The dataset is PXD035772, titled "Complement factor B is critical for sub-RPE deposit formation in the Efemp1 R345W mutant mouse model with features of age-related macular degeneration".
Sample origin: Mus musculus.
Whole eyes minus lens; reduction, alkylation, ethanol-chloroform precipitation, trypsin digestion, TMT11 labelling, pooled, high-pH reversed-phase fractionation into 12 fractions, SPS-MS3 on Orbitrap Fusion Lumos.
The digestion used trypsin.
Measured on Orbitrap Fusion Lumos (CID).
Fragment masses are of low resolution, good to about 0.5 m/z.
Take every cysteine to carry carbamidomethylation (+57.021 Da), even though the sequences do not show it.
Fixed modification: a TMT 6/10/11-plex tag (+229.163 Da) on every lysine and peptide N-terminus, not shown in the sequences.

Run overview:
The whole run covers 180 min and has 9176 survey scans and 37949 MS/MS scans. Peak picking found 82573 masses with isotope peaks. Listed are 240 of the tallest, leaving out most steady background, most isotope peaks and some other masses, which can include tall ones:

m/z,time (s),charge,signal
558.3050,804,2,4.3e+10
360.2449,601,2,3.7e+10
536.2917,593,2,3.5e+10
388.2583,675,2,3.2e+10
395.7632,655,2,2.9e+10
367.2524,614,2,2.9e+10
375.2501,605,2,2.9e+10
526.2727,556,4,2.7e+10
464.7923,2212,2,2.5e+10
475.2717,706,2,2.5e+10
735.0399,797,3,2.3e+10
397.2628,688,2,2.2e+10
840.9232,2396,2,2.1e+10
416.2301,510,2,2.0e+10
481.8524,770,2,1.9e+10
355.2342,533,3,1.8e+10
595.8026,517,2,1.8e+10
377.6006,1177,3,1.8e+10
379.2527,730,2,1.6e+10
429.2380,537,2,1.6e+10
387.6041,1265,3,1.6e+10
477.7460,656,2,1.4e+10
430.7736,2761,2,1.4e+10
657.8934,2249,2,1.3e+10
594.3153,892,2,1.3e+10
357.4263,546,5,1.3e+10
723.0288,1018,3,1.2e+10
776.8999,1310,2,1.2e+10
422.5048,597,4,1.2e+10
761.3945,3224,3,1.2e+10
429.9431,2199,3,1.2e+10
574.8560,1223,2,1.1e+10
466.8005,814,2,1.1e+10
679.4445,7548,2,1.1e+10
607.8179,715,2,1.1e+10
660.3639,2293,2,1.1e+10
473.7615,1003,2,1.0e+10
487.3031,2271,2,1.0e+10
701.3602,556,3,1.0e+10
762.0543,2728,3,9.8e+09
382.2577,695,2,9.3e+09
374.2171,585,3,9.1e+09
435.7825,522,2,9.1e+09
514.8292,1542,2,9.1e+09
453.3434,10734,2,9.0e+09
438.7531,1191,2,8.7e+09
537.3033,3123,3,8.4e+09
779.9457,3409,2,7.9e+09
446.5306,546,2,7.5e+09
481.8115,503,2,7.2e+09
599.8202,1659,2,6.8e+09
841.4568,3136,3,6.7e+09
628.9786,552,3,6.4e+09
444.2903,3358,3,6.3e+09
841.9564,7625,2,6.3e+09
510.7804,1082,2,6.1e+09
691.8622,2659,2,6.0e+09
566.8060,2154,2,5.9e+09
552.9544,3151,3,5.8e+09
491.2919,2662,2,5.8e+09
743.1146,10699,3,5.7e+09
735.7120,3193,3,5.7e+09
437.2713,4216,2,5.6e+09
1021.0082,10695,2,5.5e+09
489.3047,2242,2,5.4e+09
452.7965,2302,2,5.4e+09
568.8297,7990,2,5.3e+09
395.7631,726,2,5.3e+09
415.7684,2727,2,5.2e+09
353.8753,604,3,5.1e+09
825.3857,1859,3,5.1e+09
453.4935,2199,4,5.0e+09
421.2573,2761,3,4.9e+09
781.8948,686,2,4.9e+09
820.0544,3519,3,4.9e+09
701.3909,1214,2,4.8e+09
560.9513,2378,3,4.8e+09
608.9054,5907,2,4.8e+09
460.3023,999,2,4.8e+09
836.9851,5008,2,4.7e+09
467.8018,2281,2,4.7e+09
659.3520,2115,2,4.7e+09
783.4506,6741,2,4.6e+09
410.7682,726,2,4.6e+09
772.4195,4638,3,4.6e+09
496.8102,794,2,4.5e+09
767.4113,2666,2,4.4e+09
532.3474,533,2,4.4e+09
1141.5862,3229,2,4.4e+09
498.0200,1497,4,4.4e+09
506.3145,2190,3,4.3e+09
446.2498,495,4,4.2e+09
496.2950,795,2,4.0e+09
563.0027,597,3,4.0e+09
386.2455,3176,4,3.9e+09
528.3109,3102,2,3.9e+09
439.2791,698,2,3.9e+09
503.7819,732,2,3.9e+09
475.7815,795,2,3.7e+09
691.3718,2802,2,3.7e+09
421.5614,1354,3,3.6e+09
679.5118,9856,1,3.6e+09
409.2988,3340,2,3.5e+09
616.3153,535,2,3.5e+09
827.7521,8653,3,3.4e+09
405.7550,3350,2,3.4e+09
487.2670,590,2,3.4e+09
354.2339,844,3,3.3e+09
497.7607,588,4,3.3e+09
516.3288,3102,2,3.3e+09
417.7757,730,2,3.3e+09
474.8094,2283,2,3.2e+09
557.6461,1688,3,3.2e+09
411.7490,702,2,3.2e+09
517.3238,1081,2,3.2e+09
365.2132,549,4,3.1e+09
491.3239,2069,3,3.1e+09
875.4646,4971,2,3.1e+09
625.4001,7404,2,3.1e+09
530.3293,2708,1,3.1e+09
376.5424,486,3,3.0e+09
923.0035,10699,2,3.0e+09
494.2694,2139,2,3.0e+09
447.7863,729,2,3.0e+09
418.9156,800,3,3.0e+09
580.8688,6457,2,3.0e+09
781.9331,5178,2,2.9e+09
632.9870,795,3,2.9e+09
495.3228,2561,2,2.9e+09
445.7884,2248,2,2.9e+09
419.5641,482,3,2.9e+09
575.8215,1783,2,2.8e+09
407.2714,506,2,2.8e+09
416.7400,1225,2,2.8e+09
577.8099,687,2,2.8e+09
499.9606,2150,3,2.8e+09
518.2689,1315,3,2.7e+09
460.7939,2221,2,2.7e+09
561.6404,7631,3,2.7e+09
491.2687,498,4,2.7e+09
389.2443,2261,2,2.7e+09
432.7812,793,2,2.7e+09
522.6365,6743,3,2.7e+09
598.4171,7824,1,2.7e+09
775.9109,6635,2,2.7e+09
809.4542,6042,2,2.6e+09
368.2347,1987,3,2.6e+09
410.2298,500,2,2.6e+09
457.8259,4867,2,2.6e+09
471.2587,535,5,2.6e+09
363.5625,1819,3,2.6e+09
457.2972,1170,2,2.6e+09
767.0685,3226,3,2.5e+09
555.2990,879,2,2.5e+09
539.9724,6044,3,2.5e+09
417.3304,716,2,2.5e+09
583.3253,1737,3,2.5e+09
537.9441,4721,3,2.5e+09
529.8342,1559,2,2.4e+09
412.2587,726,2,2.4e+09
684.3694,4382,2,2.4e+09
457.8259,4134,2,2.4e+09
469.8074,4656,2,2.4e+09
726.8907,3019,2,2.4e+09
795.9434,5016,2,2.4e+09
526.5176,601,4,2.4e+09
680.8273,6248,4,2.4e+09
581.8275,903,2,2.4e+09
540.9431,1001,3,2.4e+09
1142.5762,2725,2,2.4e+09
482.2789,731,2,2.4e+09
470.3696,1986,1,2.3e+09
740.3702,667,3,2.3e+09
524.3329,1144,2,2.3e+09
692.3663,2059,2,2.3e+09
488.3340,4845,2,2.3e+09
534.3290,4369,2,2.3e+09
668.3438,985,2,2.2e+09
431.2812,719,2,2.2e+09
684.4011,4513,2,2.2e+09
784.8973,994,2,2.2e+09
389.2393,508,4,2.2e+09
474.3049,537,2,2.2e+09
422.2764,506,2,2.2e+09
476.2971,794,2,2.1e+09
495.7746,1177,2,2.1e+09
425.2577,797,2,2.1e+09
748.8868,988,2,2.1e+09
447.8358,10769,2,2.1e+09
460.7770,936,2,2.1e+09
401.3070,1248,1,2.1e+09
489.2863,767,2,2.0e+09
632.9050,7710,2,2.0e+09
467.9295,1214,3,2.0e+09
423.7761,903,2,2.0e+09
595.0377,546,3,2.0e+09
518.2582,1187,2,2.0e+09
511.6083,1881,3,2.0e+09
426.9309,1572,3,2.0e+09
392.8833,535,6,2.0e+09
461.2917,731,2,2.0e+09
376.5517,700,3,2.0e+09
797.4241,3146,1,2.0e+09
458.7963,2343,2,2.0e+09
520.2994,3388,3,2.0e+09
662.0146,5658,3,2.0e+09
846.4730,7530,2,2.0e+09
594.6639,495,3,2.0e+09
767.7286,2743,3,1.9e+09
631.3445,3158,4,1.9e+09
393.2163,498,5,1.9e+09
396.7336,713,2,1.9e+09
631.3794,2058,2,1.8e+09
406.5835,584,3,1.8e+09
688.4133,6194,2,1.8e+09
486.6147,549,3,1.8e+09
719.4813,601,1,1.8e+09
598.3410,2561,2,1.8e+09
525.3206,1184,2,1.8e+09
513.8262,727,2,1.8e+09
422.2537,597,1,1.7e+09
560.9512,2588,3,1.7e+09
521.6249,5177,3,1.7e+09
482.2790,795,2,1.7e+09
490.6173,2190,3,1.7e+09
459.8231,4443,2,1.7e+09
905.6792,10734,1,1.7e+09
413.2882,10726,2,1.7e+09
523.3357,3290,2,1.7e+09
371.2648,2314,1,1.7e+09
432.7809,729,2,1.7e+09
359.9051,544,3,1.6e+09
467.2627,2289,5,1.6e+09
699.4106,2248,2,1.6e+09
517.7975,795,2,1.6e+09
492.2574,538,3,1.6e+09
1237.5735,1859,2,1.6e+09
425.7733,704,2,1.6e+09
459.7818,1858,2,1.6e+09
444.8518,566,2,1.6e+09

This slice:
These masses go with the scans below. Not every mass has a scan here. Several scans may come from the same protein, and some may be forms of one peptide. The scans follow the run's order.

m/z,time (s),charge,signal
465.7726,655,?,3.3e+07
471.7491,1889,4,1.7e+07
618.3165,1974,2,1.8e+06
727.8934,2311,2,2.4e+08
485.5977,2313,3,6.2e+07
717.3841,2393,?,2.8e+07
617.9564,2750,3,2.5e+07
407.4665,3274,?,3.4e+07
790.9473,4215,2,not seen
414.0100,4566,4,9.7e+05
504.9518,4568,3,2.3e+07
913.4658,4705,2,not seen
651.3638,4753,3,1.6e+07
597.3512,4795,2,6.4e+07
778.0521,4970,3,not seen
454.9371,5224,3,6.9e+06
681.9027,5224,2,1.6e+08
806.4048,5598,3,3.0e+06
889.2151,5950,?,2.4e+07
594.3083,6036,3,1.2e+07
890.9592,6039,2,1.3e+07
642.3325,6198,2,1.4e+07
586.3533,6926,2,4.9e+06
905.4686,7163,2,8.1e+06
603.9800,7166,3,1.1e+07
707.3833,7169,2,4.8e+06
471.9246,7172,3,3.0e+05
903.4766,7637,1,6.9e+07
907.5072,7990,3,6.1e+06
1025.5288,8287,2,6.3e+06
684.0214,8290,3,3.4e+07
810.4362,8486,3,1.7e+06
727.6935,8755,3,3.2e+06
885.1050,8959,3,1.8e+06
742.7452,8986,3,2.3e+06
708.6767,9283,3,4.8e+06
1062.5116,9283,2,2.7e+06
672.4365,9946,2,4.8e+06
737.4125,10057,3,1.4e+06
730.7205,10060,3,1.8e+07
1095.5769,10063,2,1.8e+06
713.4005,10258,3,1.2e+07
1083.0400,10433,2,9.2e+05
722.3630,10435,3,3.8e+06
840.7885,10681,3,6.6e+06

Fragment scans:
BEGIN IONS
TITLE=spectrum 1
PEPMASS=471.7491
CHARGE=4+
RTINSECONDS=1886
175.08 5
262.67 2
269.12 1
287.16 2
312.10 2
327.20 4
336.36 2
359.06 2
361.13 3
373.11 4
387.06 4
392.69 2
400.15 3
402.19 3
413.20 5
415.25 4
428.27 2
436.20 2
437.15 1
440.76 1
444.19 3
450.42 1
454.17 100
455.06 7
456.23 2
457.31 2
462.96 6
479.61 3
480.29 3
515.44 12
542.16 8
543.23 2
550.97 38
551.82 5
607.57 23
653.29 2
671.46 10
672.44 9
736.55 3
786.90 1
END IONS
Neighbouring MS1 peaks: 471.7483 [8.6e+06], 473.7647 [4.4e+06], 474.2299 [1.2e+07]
What it could be:
* RVSEQEAALEETHR (99%)
Annotation:
175.08 → y(1)
392.69 → y(6)++
413.20 → y(3)
415.25 → b(5)++
428.27 → y(7)++
515.44 → b(7)++
542.16 → y(4)
543.23 → y(4) M+1
550.97 → b(8)++
607.57 → b(9)++
653.29 → y(5)-H2O
671.46 → y(5)
736.55 → b(11)++

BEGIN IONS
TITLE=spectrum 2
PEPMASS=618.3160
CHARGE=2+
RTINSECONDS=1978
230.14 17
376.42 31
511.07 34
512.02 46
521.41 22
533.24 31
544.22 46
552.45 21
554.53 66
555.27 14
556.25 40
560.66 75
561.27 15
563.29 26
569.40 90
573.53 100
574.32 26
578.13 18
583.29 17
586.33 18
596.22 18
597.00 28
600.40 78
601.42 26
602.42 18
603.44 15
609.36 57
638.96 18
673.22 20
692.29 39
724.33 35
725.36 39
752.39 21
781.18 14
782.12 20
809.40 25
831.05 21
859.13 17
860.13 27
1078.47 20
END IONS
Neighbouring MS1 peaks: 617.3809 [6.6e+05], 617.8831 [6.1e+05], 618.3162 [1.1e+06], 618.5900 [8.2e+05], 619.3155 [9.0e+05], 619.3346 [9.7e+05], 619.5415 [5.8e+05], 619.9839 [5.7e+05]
What it could be:
* AAGDEMGTVR (60%)
* other (40%)
Annotation:
544.22 → b(4)
563.29 → y(5)
609.36 → precursor-H2O++
673.22 → b(5)
692.29 → y(6)

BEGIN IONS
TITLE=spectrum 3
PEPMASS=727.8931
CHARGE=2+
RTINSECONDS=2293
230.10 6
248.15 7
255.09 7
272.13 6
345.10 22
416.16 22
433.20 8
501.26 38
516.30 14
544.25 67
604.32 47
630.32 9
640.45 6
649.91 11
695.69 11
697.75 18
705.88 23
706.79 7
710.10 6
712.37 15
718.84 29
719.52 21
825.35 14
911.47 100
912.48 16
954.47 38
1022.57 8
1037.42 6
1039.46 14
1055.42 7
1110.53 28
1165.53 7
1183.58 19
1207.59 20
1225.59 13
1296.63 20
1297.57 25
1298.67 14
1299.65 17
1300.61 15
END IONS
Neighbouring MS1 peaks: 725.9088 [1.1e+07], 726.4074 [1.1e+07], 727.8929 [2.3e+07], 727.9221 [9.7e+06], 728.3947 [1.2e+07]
What it could be:
* DAQPALETQPR (99%)
Annotation:
255.09 → y(2)-NH3
272.13 → y(2)
345.10 → b(1)
416.16 → b(2)
501.26 → y(4)
516.30 → a(3)
544.25 → b(3)
630.32 → y(5)
712.37 → b(5)
718.84 → precursor-H2O++
825.35 → b(6)
911.47 → y(8)
912.48 → y(8) M+1
954.47 → b(7)
1022.57 → y(9)-NH3
1037.42 → b(8)-H2O
1039.46 → y(9)
1055.42 → b(8)
1110.53 → y(10)
1165.53 → b(9)-H2O
1183.58 → b(9)

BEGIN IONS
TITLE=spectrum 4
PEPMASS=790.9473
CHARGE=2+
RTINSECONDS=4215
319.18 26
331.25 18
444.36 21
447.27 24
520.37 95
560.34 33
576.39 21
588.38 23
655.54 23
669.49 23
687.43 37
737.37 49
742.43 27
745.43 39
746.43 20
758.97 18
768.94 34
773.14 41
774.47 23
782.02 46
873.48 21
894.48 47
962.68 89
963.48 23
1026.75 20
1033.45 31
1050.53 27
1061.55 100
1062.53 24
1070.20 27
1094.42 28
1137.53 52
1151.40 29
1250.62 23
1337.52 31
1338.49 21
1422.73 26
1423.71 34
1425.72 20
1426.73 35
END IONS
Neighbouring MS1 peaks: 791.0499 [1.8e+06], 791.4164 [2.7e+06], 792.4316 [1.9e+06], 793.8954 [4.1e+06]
What it could be:
* TISGVSTADSGK (99%)
Annotation:
331.25 → b(1)
444.36 → b(2)
520.37 → y(3)
560.34 → a(4) or y(10)-H2O++
588.38 → b(4)
669.49 → b(5)-H2O
687.43 → b(5)
774.47 → b(6)
782.02 → precursor-H2O++
894.48 → y(7)
1050.53 → y(9)
1061.55 → b(9)
1062.53 → b(9) M+1
1137.53 → y(10)
1250.62 → y(11)

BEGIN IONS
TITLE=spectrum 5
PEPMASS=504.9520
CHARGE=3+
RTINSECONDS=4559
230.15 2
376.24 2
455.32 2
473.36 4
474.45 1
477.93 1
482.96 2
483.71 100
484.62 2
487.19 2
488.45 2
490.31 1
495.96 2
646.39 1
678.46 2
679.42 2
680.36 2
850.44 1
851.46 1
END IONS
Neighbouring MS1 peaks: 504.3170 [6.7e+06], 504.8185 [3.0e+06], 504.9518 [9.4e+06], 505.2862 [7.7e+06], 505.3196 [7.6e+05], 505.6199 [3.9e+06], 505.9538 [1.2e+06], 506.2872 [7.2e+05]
What it could be:
* RMTFQM[+15.9949]PK (70%)
* RM[+15.9949]TFQMPK (20%)
Annotation for the first candidate:
455.32 → y(2)-H2O
473.36 → y(2)
474.45 → y(2) M+1

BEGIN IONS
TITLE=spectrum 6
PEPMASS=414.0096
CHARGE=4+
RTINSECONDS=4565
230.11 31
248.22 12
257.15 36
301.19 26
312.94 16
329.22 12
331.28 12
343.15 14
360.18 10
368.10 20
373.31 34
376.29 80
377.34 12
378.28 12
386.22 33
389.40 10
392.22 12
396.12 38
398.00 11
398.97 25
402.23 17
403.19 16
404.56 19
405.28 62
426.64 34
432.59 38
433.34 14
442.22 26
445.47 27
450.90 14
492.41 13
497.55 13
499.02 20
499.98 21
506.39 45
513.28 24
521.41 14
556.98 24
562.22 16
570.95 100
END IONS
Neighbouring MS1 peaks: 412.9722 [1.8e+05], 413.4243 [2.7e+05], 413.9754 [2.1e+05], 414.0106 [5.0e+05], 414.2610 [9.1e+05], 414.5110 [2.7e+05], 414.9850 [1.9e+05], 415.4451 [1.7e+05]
What it could be:
* RLLALSQEHK (95%)
Annotation:
257.15 → y(2)++
376.29 → y(1)
377.34 → y(1) M+1
386.22 → b(1)
398.97 → b(5)++
426.64 → b(9)+++
442.22 → b(6)++
506.39 → b(7)++
513.28 → y(2)
521.41 → y(7)++
570.95 → b(8)++

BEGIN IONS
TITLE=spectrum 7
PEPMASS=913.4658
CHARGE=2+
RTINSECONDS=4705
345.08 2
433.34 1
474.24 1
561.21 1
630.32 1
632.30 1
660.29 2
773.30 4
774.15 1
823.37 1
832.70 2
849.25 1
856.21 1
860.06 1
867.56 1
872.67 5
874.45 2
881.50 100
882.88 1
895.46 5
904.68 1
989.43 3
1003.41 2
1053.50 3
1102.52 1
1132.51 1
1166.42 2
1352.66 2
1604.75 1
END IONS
What it could be:
* DESVITEEM[+15.9949]NGK (90%)
Annotation:
561.21 → b(3)
660.29 → b(4)
773.30 → b(5)
774.15 → b(5) M+1
823.37 → y(5)
874.45 → b(6)
1053.50 → y(7)
1132.51 → b(8)
1166.42 → y(8)

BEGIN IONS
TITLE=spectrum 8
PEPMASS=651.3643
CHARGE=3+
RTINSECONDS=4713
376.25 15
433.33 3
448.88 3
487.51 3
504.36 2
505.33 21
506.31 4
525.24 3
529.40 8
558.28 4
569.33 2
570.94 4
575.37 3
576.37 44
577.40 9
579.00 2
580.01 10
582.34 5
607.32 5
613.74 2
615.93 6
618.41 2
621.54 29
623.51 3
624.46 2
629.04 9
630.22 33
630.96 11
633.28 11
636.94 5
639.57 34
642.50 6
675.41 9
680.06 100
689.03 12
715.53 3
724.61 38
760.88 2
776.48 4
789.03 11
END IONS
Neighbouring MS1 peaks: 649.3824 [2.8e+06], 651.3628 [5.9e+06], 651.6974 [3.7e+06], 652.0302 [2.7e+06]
What it could be:
* TQPM[+15.9949]VATTTTVAEK (90%)
Annotation:
376.25 → y(1)
505.33 → y(2)
506.31 → y(2) M+1
576.37 → y(3)
577.40 → y(3) M+1
580.01 → b(9)-H2O++
639.57 → b(10)++
675.41 → y(4)
680.06 → b(11)-H2O++
689.03 → b(11)++
724.61 → b(12)++
776.48 → y(5)
789.03 → b(13)++

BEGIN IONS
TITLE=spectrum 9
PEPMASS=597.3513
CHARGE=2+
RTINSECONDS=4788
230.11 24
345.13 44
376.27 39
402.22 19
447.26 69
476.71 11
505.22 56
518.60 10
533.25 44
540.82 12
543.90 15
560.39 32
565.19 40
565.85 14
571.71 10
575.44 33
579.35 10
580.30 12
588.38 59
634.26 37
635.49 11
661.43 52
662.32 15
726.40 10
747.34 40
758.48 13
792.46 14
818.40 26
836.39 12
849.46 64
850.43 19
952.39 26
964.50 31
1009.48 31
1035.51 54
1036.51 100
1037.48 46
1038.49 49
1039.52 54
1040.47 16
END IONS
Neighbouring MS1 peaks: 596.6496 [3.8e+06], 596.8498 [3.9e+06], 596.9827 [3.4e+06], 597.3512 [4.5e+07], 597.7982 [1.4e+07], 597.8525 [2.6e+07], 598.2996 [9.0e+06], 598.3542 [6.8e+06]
What it could be:
* DGMTIAK (99%)
Annotation:
345.13 → b(1)
376.27 → y(1)
402.22 → b(2)
447.26 → y(2)
505.22 → a(3)
533.25 → b(3)
560.39 → y(3)
588.38 → precursor-H2O++
634.26 → b(4)
661.43 → y(4)
662.32 → y(4) M+1
747.34 → b(5)
792.46 → y(5)
818.40 → b(6)
849.46 → y(6)
850.43 → y(6) M+1

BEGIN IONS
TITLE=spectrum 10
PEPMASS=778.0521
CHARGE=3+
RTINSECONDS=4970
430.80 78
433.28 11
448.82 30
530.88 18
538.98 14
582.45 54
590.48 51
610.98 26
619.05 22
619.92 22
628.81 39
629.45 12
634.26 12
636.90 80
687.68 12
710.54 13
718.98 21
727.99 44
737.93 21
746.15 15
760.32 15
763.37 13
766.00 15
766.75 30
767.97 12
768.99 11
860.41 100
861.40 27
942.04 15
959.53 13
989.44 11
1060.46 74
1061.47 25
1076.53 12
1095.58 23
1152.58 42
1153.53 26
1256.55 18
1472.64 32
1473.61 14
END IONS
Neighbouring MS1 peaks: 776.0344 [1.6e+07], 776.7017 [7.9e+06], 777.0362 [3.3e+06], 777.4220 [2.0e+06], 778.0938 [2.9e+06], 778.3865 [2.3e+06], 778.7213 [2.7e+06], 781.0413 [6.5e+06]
What it could be:
* EVEN[+0.9840]EQTPVSEPEEEK (65%)
* EVENEQ[+0.9840]TPVSEPEEEK (20%)
* other (15%)
Annotation for the first candidate:
430.80 → y(5)++
530.88 → b(7)++
538.98 → y(7)++
628.81 → b(9)++
634.26 → y(3)
636.90 → y(9)++
687.68 → y(10)++
727.99 → b(11)-H2O++
763.37 → y(4)
860.41 → y(5)
861.40 → y(5) M+1
959.53 → b(6)
989.44 → y(6)
1060.46 → b(7)
1061.47 → b(7) M+1
1076.53 → y(7)
1256.55 → b(9)
1472.64 → b(11)
1473.61 → b(11) M+1

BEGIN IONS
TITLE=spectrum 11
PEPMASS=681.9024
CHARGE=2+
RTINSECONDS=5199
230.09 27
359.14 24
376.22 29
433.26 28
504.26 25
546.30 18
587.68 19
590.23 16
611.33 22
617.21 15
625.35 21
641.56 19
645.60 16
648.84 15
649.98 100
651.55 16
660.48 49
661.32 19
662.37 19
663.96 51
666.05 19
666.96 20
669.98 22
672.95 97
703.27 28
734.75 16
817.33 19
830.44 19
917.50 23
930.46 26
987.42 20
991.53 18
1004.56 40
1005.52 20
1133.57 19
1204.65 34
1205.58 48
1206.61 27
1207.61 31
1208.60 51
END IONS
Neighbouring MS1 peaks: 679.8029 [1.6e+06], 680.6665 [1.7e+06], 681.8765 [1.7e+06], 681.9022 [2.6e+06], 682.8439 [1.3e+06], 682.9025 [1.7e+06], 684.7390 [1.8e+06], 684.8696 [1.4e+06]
What it could be:
* ESSGLNLGK (99%)
Annotation:
359.14 → b(1)
376.22 → y(1)
433.26 → y(2)
546.30 → y(3)
590.23 → b(4)
660.48 → y(4)
661.32 → y(4) M+1
672.95 → precursor-H2O++
703.27 → b(5)
817.33 → b(6)
830.44 → y(6)
917.50 → y(7)
930.46 → b(7)
987.42 → b(8)
1004.56 → y(8)
1005.52 → y(8) M+1

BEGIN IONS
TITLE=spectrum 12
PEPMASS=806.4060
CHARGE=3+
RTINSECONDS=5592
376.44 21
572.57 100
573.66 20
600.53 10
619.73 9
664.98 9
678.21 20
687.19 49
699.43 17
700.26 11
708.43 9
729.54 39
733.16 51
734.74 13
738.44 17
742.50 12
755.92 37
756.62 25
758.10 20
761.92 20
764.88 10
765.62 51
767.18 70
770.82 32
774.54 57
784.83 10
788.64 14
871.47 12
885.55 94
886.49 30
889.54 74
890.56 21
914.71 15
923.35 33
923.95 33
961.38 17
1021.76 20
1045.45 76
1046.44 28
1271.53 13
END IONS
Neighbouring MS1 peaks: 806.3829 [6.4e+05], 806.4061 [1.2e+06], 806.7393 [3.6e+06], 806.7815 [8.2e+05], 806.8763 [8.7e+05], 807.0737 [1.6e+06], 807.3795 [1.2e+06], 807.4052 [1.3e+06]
What it could be:
* NQQEGVCPEGSIDN[+0.9840]SPVK (98%)
Annotation:
376.44 → y(1)
572.57 → y(3)
573.66 → y(3) M+1
600.53 → b(3)
664.98 → b(10)++
687.19 → y(11)++
699.43 → b(11)-H2O++
708.43 → b(11)++
729.54 → b(4)
755.92 → b(12)-H2O++
758.10 → y(12)-H2O++
764.88 → b(12)++
767.18 → y(12)++
774.54 → y(5)
885.55 → b(6)
886.49 → b(6) M+1
889.54 → y(6)
890.56 → y(6) M+1
914.71 → b(15)-H2O++
923.35 → b(15)++
1021.76 → b(17)++
1045.45 → b(7)
1046.44 → b(7) M+1
1271.53 → b(9)

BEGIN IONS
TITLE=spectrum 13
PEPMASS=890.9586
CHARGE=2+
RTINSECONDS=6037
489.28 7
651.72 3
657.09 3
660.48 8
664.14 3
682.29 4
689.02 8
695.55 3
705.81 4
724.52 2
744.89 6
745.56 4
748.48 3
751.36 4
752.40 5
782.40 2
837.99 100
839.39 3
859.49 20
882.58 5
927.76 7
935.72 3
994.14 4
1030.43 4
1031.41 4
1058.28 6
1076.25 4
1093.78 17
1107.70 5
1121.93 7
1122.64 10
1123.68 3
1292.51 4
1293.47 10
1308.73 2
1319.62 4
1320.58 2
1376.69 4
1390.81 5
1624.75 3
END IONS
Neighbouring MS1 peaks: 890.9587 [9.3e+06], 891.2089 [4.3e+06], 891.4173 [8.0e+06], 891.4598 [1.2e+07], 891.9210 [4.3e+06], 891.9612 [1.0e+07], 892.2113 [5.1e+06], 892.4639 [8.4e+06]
What it could be:
* DEGQAQGDFDIK (90%)
Annotation:
489.28 → y(2)
751.36 → y(4)
1030.43 → b(8)
1122.64 → y(8)
1123.68 → y(8) M+1
1292.51 → b(10)

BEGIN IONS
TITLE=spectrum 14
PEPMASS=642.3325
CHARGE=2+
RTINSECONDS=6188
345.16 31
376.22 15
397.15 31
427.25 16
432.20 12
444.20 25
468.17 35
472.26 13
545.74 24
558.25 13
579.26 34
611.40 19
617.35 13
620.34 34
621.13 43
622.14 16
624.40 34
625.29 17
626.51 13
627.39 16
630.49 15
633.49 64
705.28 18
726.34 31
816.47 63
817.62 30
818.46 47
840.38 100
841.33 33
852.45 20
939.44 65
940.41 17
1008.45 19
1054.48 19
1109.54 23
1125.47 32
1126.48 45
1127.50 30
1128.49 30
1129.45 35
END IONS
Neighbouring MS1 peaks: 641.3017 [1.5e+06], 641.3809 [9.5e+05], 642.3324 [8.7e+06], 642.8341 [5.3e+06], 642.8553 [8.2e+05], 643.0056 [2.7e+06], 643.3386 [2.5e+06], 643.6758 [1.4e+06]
What it could be:
* DSFFNPATR (99%)
Annotation:
345.16 → b(1)
427.25 → y(4)-NH3
432.20 → b(2)
444.20 → y(4)
558.25 → y(5)
579.26 → b(3)
633.49 → precursor-H2O++
705.28 → y(6)
726.34 → b(4)
840.38 → b(5)
841.33 → b(5) M+1
852.45 → y(7)
939.44 → y(8)
940.41 → y(8) M+1
1008.45 → b(7)
1109.54 → b(8)

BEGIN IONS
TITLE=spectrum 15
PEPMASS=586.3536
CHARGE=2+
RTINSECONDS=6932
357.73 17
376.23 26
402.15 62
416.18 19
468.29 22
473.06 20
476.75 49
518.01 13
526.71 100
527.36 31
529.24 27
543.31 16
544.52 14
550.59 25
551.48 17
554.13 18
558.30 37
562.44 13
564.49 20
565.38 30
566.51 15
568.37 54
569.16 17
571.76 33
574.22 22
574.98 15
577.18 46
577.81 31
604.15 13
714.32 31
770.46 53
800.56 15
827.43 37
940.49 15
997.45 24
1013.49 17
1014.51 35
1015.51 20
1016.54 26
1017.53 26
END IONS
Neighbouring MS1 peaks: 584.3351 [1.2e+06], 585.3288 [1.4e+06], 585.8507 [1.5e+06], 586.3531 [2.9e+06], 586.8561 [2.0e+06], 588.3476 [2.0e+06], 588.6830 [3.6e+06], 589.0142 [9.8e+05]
What it could be:
* GDQLALLGR (99%)
Annotation:
402.15 → b(2)
529.24 → y(5)
577.18 → precursor-H2O++
714.32 → b(5)
770.46 → y(7)
827.43 → b(6)
940.49 → b(7)
997.45 → b(8)

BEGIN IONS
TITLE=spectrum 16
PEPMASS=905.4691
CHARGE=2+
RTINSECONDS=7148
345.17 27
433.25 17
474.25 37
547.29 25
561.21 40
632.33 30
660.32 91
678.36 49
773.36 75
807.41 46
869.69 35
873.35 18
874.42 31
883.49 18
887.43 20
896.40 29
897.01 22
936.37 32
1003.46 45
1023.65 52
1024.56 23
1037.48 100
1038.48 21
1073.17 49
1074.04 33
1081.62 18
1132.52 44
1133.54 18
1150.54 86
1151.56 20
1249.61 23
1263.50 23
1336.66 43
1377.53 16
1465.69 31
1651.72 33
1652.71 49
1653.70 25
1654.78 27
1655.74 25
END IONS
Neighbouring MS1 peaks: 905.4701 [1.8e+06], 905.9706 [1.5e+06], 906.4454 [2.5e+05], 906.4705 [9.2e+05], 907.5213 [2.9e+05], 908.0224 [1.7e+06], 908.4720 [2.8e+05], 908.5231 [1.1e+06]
Compared with scan 7, the neutral mass is about 15.99 Da lighter. Recurring here: that scan's b(3), b(4), b(5), b(6) and b(8). Shifted by that mass: that scan's y(5) to 807.41, y(7) to 1037.48, y(8) to 1150.54.
What it could be:
* DESVITEEMNGK (99%)
Annotation:
345.17 → b(1)
433.25 → y(2)
474.25 → b(2)
547.29 → y(3)
561.21 → b(3)
632.33 → a(4)
660.32 → b(4)
678.36 → y(4)
773.36 → b(5)
807.41 → y(5)
874.42 → b(6)
896.40 → precursor-H2O++
936.37 → y(6)
1003.46 → b(7)
1037.48 → y(7)
1038.48 → y(7) M+1
1132.52 → b(8)
1150.54 → y(8)
1151.56 → y(8) M+1
1249.61 → y(9)
1263.50 → b(9)
1336.66 → y(10)
1377.53 → b(10)
1465.69 → y(11)

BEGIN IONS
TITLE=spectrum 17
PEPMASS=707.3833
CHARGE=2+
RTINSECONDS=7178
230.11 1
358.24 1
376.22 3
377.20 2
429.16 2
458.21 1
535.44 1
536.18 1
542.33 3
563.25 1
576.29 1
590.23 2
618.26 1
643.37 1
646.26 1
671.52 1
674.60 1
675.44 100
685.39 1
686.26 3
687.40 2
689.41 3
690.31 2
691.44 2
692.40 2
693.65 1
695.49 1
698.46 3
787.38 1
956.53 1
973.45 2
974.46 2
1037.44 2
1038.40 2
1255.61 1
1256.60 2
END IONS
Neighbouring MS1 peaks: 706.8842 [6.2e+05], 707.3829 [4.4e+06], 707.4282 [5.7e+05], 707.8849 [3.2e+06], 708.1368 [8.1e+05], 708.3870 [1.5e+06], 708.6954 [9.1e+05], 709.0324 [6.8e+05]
What it could be:
* FWM[+15.9949]QAEK (90%)
Annotation:
376.22 → y(1)
576.29 → y(3)
686.26 → y(4)-H2O
698.46 → precursor-H2O++
1038.40 → b(6)

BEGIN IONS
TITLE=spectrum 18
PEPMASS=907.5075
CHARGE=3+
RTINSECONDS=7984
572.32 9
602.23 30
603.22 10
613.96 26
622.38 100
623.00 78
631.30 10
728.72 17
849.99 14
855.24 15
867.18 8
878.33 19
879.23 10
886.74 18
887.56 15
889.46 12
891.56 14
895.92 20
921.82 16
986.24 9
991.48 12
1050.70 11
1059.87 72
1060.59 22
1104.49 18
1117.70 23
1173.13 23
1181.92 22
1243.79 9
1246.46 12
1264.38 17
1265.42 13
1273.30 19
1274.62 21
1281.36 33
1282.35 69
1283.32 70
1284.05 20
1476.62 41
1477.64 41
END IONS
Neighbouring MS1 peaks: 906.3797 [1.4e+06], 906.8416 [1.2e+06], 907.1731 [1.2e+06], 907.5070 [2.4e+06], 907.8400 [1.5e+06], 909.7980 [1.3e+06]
What it could be:
* QEDFELLCPDGTRKPVK picked at isotope +1 (99%)
Annotation:
572.32 → y(3)
602.23 → b(3)
603.22 → b(3) M+1
622.38 → y(7)++
728.72 → y(9)++
878.33 → b(5)
879.23 → b(5) M+1
895.92 → b(13)++
921.82 → y(12)++
986.24 → y(13)++
991.48 → b(6)
1050.70 → y(14)-H2O++
1059.87 → y(14)++
1104.49 → b(7)
1181.92 → y(16)++
1243.79 → y(7)
1476.62 → b(10)
1477.64 → b(10) M+1

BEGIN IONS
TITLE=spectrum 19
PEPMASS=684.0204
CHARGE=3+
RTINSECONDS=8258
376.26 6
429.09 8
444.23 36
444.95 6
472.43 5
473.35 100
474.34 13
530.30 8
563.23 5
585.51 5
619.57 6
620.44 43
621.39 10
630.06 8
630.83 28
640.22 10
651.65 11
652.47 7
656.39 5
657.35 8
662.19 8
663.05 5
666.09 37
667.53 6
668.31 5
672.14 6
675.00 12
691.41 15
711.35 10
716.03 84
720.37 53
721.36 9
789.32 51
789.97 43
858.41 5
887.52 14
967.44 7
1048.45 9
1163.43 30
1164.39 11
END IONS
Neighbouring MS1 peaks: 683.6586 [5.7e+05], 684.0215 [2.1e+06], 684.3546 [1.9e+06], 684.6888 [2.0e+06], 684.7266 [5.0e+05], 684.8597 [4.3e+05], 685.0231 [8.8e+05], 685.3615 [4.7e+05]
What it could be:
* SGSCVPCADPVAFPK (99%)
Annotation:
376.26 → y(1)
444.23 → y(6)++
473.35 → y(2)
474.34 → y(2) M+1
620.44 → y(3)
621.39 → y(3) M+1
630.83 → b(10)++
666.09 → y(10)++
691.41 → y(4)
716.03 → b(12)++
720.37 → b(5)
721.36 → b(5) M+1
789.32 → b(13)++
858.41 → y(14)-H2O++
887.52 → y(6)
1048.45 → b(8)
1163.43 → b(9)
1164.39 → b(9) M+1

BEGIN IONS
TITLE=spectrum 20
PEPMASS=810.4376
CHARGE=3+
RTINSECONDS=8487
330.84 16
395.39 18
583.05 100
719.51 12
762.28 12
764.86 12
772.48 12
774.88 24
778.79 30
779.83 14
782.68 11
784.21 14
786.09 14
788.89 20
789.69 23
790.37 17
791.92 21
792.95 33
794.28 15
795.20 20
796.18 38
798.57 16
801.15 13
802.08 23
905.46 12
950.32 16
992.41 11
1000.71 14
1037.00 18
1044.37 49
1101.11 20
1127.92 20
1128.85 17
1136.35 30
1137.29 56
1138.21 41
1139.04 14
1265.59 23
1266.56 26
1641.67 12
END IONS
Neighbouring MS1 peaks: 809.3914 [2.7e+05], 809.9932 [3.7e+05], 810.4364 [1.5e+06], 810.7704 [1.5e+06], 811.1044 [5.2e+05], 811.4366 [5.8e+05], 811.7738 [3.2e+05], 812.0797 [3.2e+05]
What it could be:
* LSTSSSISSADLFDEQRK (90%)
Annotation:
330.84 → y(3)++
395.39 → y(4)++
583.05 → y(7)++
719.51 → y(10)++
772.48 → y(4)-NH3
789.69 → y(4)
905.46 → b(7)
950.32 → y(15)++
992.41 → b(8)
1000.71 → y(16)++
1044.37 → y(17)++
1265.59 → b(11)

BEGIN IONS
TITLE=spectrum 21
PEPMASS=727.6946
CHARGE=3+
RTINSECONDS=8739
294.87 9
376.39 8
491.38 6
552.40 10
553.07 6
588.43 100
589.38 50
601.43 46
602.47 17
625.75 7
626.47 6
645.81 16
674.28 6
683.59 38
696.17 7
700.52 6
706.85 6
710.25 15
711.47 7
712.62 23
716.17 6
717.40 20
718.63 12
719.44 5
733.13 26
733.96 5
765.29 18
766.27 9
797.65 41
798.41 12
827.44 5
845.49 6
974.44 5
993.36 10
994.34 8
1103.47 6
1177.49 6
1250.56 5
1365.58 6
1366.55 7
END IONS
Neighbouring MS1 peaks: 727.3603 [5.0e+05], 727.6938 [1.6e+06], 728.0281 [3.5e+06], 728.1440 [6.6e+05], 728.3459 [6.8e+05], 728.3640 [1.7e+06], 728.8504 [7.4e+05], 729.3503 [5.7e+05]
What it could be:
* ELEPEM[+15.9949]EFDVEPDK (99%)
Annotation:
294.87 → y(3)++
376.39 → y(1)
491.38 → y(2)
552.40 → b(7)++
588.43 → y(3)
589.38 → y(3) M+1
601.43 → b(3)
602.47 → b(3) M+1
625.75 → b(8)++
674.28 → b(9)-H2O++
683.59 → b(9)++
700.52 → y(4)-NH3
717.40 → y(4)
733.13 → b(10)++
797.65 → b(11)++
827.44 → b(5)
974.44 → b(6)
1103.47 → b(7)
1250.56 → b(8)
1365.58 → b(9)
1366.55 → b(9) M+1

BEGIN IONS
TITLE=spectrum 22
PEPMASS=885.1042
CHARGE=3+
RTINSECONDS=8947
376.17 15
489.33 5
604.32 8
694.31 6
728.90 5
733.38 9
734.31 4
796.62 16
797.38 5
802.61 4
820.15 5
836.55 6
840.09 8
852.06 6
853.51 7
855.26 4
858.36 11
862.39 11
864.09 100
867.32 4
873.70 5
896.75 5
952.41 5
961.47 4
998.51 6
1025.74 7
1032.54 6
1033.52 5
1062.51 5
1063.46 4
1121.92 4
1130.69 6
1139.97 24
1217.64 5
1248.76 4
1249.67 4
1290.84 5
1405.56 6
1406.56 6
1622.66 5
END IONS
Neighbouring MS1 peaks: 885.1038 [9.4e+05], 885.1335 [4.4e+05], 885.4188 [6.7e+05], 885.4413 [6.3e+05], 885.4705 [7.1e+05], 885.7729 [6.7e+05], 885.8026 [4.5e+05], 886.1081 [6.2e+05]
What it could be:
* PSLTTEDEDSTSEGLEEDLK (90%)
Annotation:
376.17 → y(1)
489.33 → y(2)
604.32 → y(3)
694.31 → b(11)-H2O++
733.38 → y(4)
734.31 → y(4) M+1
858.36 → b(6)
862.39 → y(5)
1032.54 → y(7)
1033.52 → y(7) M+1
1139.97 → b(19)++
1217.64 → b(9)
1405.56 → b(11)
1406.56 → b(11) M+1

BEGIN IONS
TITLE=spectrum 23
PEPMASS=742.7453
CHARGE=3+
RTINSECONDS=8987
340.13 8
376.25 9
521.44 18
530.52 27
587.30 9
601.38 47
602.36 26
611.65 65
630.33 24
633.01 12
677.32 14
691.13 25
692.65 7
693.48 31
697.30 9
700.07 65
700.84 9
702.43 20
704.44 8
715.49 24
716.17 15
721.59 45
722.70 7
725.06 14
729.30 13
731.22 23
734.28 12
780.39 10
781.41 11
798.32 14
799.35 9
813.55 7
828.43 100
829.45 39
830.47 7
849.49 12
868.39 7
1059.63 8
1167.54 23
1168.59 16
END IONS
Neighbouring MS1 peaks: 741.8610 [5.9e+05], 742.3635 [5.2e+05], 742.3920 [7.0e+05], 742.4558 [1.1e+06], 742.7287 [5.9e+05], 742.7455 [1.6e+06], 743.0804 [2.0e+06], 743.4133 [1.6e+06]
What it could be:
* DEALAVPAGNPLM[+15.9949]TPQK (99%)
Annotation:
376.25 → y(1)
530.52 → y(7)++
587.30 → y(8)++
601.38 → y(3)
630.33 → a(4)
633.01 → b(11)++
700.07 → y(11)++
702.43 → y(4)
729.30 → b(5)
813.55 → b(14)++
828.43 → b(6)
829.45 → b(6) M+1
849.49 → y(5)
1059.63 → y(7)
1167.54 → b(10)
1168.59 → b(10) M+1

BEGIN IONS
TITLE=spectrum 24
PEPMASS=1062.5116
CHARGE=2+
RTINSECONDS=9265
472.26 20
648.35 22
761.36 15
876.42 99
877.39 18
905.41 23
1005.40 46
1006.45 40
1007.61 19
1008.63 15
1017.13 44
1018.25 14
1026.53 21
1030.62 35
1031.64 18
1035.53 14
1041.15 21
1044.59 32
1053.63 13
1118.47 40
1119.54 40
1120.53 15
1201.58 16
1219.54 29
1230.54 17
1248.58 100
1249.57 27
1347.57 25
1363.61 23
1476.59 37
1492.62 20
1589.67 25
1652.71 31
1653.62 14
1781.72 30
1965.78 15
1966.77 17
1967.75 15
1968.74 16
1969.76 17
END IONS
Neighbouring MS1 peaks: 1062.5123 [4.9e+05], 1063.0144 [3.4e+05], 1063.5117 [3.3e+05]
What it could be:
* LECEDELTGAEISCLR (99%)
Annotation:
472.26 → b(2)
648.35 → y(5)
761.36 → b(4)
876.42 → b(5)
877.39 → b(5) M+1
905.41 → y(8)
1005.40 → b(6)
1006.45 → y(9)
1007.61 → y(9) M+1
1053.63 → precursor-H2O++
1118.47 → b(7)
1119.54 → y(10)
1120.53 → y(10) M+1
1201.58 → b(8)-H2O
1219.54 → b(8)
1230.54 → y(11)-H2O
1248.58 → y(11)
1249.57 → y(11) M+1
1347.57 → b(10)
1363.61 → y(12)
1476.59 → b(11)
1492.62 → y(13)
1589.67 → b(12)
1652.71 → y(14)
1653.62 → y(14) M+1
1781.72 → y(15)

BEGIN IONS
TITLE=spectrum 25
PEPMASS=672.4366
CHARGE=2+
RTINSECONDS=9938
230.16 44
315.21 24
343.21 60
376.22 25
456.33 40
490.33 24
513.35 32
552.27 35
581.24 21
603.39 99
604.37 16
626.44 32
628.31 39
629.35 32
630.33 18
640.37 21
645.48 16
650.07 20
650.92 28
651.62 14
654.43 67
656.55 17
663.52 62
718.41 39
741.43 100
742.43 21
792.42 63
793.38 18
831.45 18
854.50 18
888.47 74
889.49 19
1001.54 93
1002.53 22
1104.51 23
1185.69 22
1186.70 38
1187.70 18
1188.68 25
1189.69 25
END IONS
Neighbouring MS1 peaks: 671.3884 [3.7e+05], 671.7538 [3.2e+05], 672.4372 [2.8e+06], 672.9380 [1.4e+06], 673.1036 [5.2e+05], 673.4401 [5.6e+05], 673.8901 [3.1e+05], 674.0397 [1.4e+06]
What it could be:
* IIGIDINK (99%)
Annotation:
315.21 → a(1)
343.21 → b(1)
376.22 → y(1)
456.33 → b(2)
490.33 → y(2)
513.35 → b(3)
603.39 → y(3)
604.37 → y(3) M+1
626.44 → b(4)
663.52 → precursor-H2O++
718.41 → y(4)
741.43 → b(5)
742.43 → b(5) M+1
831.45 → y(5)
854.50 → b(6)
888.47 → y(6)
889.49 → y(6) M+1
1001.54 → y(7)
1002.53 → y(7) M+1

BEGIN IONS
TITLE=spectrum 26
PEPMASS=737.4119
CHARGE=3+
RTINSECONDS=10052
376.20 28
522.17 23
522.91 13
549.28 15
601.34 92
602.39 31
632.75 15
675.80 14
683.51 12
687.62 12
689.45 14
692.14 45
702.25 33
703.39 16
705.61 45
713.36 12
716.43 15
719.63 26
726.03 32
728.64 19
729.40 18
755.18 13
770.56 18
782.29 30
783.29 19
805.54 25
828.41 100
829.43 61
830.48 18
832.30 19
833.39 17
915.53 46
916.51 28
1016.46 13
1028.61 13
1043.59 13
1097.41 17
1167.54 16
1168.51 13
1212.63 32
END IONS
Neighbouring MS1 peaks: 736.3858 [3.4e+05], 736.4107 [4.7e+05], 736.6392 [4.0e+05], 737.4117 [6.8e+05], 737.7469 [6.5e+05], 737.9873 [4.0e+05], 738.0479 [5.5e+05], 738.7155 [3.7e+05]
Relative to scan 23, this peptide measures about 16.00 Da lighter. Recurring here: that scan's b(6), b(10), b(11)++, y(1), y(3) and y(4). Shifted by that mass, divided by the ion's charge: scan 23's b(14)++ to 805.54, y(7) to 1043.59, y(7)++ to 522.17, y(11)++ to 692.14.
What it could be:
* DEALAVPAGNPLMTPQK (90%)
Annotation:
376.20 → y(1)
522.17 → y(7)++
601.34 → y(3)
602.39 → y(3) M+1
632.75 → b(11)++
689.45 → b(12)++
692.14 → y(11)++
702.25 → y(4)
703.39 → y(4) M+1
755.18 → b(13)++
805.54 → b(14)++
828.41 → b(6)
829.43 → b(6) M+1
1043.59 → y(7)
1167.54 → b(10)
1168.51 → b(10) M+1

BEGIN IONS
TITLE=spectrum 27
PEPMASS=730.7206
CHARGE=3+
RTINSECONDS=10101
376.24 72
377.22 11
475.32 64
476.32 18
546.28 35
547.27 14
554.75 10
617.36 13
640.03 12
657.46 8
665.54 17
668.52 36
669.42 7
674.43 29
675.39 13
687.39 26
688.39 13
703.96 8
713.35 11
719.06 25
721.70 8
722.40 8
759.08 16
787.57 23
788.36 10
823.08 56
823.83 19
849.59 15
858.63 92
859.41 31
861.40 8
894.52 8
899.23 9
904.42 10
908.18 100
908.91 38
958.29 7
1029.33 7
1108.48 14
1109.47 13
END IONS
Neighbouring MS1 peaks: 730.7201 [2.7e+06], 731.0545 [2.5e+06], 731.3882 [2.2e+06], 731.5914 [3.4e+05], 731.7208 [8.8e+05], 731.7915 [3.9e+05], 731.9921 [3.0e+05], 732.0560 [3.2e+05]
What it could be:
* ACLIGCGFSTGYGAAVK (99%)
Annotation:
376.24 → y(1)
377.22 → y(1) M+1
475.32 → y(2)
476.32 → y(2) M+1
546.28 → y(3) or a(3)
554.75 → b(8)++
617.36 → y(4)
640.03 → b(10)-H2O++
657.46 → y(5)-NH3
668.52 → b(11)-H2O++
674.43 → y(5)
675.39 → y(5) M+1
687.39 → b(4)
688.39 → b(4) M+1
759.08 → b(12)++
787.57 → b(13)++
823.08 → b(14)++
849.59 → b(15)-H2O++
858.63 → b(15)++
894.52 → y(7)
904.42 → b(6)
908.18 → b(16)++
1108.48 → b(8)

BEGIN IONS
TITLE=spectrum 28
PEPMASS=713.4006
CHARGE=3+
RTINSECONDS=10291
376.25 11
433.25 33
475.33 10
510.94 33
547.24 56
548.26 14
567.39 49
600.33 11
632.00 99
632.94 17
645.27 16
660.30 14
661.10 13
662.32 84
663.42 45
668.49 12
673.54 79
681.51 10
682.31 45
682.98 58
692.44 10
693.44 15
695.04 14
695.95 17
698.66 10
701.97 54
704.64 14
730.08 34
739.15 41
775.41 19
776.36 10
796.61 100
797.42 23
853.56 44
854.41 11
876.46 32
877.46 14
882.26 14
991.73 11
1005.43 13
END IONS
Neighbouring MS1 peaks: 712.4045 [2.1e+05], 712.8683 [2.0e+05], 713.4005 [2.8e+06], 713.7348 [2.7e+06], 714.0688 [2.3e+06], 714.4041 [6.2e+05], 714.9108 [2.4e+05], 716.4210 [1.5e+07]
What it could be:
* DRTYLAALETLDNGK (99%)
Annotation:
376.25 → y(1)
433.25 → y(2)
475.33 → b(6)++
510.94 → b(7)++
547.24 → y(3)
548.26 → y(3) M+1
567.39 → b(8)++
632.00 → b(9)++
645.27 → y(4)-NH3
662.32 → y(4)
663.42 → y(4) M+1
682.31 → b(10)++
739.15 → b(11)++
775.41 → y(5)
776.36 → y(5) M+1
796.61 → b(12)++
853.56 → b(13)++
876.46 → y(6)
877.46 → y(6) M+1
882.26 → b(14)++
1005.43 → y(7)

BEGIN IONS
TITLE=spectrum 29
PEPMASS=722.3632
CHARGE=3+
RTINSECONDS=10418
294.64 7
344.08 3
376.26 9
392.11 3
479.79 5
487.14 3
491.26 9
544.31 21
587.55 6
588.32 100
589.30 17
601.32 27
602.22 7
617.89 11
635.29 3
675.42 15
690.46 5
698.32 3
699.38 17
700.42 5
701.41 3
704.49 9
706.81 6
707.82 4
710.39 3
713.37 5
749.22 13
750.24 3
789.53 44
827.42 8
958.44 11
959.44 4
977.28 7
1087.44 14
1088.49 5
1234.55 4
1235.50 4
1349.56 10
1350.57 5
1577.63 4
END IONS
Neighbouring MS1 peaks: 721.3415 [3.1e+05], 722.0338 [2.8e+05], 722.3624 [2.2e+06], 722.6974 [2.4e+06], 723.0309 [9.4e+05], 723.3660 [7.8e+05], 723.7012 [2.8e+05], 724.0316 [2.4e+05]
Compared with scan 21, this peptide measures about 15.99 Da lighter. The peaks in common include scan 21's b(3), b(5), y(1), y(2), y(3) and y(3)++. Moved by the same mass, divided by the ion's charge: that scan's b(6) to 958.44, b(7) to 1087.44, b(7)++ to 544.31, b(8) to 1234.55, b(8)++ to 617.89.
What it could be:
* ELEPEMEFDVEPDK (99%)
Annotation:
294.64 → y(3)++
376.26 → y(1)
479.79 → b(6)++
491.26 → y(2)
544.31 → b(7)++
588.32 → y(3)
589.30 → y(3) M+1
601.32 → b(3)
602.22 → b(3) M+1
617.89 → b(8)++
675.42 → b(9)++
698.32 → b(4)
699.38 → y(4)-H2O
789.53 → b(11)++
827.42 → b(5)
958.44 → b(6)
959.44 → b(6) M+1
1087.44 → b(7)
1088.49 → b(7) M+1
1234.55 → b(8)
1235.50 → b(8) M+1
1349.56 → b(9)
1350.57 → b(9) M+1
1577.63 → b(11)

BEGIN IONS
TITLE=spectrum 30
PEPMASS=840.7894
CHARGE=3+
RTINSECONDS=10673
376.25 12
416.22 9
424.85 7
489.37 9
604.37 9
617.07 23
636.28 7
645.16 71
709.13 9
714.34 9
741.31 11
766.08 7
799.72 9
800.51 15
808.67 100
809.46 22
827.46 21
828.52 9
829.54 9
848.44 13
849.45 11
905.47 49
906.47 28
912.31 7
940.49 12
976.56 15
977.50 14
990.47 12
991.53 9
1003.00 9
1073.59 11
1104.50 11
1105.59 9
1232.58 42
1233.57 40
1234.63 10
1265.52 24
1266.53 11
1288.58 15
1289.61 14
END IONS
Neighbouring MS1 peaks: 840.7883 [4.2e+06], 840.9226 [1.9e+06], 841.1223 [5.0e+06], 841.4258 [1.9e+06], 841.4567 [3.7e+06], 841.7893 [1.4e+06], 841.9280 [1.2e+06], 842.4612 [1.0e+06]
What it could be:
* NQLEIYNQPSQAGPFDIK (99%)
Annotation:
376.25 → y(1)
424.85 → y(5)++
489.37 → y(2)
604.37 → y(3)
645.16 → y(10)++
709.13 → y(11)++ or b(10)++
714.34 → b(4)
766.08 → y(12)++
808.67 → b(12)++
827.46 → b(5)
828.52 → b(5) M+1
848.44 → y(5)
905.47 → y(6)
906.47 → y(6) M+1
976.56 → y(7)
990.47 → b(6)
991.53 → b(6) M+1
1104.50 → b(7) or y(8)
1232.58 → b(8)
1233.57 → b(8) M+1
1288.58 → y(10)
1289.61 → y(10) M+1

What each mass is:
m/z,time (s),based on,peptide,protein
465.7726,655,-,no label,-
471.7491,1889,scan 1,RVSEQEAALEETHR,Dmd
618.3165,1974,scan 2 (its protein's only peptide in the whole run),AAGDEMGTVR (uncertain),"Stk4, if the peptide is right (rests on one peptide)"
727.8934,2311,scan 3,DAQPALETQPR,Fam169a
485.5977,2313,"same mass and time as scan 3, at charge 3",DAQPALETQPR,Fam169a
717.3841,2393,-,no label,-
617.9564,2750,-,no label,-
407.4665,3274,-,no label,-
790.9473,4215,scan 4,TISGVSTADSGK,Myom1
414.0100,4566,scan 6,RLLALSQEHK,Myom1
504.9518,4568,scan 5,RMTFQM[+15.9949]PK (site uncertain),Myoz1
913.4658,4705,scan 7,DESVITEEM[+15.9949]NGK,Epb41l2
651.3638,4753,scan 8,TQPM[+15.9949]VATTTTVAEK,Mecp2
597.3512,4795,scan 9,DGMTIAK,Aldh2
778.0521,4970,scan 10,EVEN[+0.9840]EQTPVSEPEEEK (site uncertain),Epb41l2
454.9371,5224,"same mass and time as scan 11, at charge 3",ESSGLNLGK,Myoz1
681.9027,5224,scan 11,ESSGLNLGK,Myoz1
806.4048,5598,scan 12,NQQEGVCPEGSIDN[+0.9840]SPVK,Tf
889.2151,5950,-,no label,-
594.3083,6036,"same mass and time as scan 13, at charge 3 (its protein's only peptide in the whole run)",DEGQAQGDFDIK,Tdrd7 (rests on one peptide)
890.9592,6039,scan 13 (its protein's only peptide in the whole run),DEGQAQGDFDIK,Tdrd7 (rests on one peptide)
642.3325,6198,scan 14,DSFFNPATR,Ano6
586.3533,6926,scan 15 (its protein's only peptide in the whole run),GDQLALLGR,Ctsz (rests on one peptide)
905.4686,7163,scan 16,DESVITEEMNGK,Epb41l2
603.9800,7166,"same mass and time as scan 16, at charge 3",DESVITEEMNGK,Epb41l2
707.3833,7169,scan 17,FWM[+15.9949]QAEK,Myom1
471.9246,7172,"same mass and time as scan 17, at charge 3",FWM[+15.9949]QAEK,Myom1
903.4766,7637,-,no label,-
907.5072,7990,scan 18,QEDFELLCPDGTRKPVK picked at isotope +1,Tf
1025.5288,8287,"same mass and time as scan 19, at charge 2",SGSCVPCADPVAFPK,Tf
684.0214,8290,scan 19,SGSCVPCADPVAFPK,Tf
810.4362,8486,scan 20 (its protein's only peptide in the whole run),LSTSSSISSADLFDEQRK,Arfgap3 (rests on one peptide)
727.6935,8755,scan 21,ELEPEM[+15.9949]EFDVEPDK,Pnn
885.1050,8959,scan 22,PSLTTEDEDSTSEGLEEDLK,Fam169a
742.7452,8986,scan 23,DEALAVPAGNPLM[+15.9949]TPQK,Dock9
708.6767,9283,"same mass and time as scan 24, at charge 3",LECEDELTGAEISCLR,Gucy1b1
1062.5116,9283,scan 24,LECEDELTGAEISCLR,Gucy1b1
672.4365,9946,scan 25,IIGIDINK,Adh7 (or a close relative)
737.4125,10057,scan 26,DEALAVPAGNPLMTPQK,Dock9
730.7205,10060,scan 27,ACLIGCGFSTGYGAAVK,Adh7
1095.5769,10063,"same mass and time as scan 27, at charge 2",ACLIGCGFSTGYGAAVK,Adh7
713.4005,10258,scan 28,DRTYLAALETLDNGK,Aldh2
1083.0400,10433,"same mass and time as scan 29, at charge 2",ELEPEMEFDVEPDK,Pnn
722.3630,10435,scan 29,ELEPEMEFDVEPDK,Pnn
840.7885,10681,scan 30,NQLEIYNQPSQAGPFDIK,Dmd

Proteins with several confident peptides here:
- Scans 1 and 30: 2 peptides of Dystrophin (Dmd, P11531). These scans cover residues 2342-2359 and 2669-2682 of its 3678 residues.
- Scans 3 and 22: 2 peptides of Soluble lamin-associated protein of 75 kDa (Fam169a, Q5XG69). These scans cover residues 400-410 and 436-455 of its 665 residues.
- Scans 4, 6 and 17: 3 peptides of Myomesin-1 (Myom1, Q62234). These scans cover residues 1213-1222, 1244-1250 and 1614-1625 of its 1667 residues.
- Scans 5 and 11: 2 peptides of Myozenin-1 (Myoz1, Q9JK37). These scans cover residues 28-36 and 234-241 of its 296 residues.
- Scans 7, 10 and 16: 2 peptides of Band 4.1-like protein 2 (Epb41l2, O70318). These scans cover residues 29-44 and 684-695 of its 988 residues.
- Scans 9 and 28: 2 peptides of Aldehyde dehydrogenase, mitochondrial (Aldh2, P47738). These scans cover residues 117-131 and 410-416 of its 519 residues.
- Scans 12, 18 and 19: 3 peptides of Serotransferrin (Tf, Q921I1). These scans cover residues 174-188, 344-361 and 576-592 of its 697 residues.
- Scans 25 and 27: 2 peptides of All-trans-retinol dehydrogenase [NAD(+)] ADH7 (Adh7, Q64437). These scans cover residues 169-185 and 219-226 of its 374 residues. 1 of the peptides could also come from a close relative.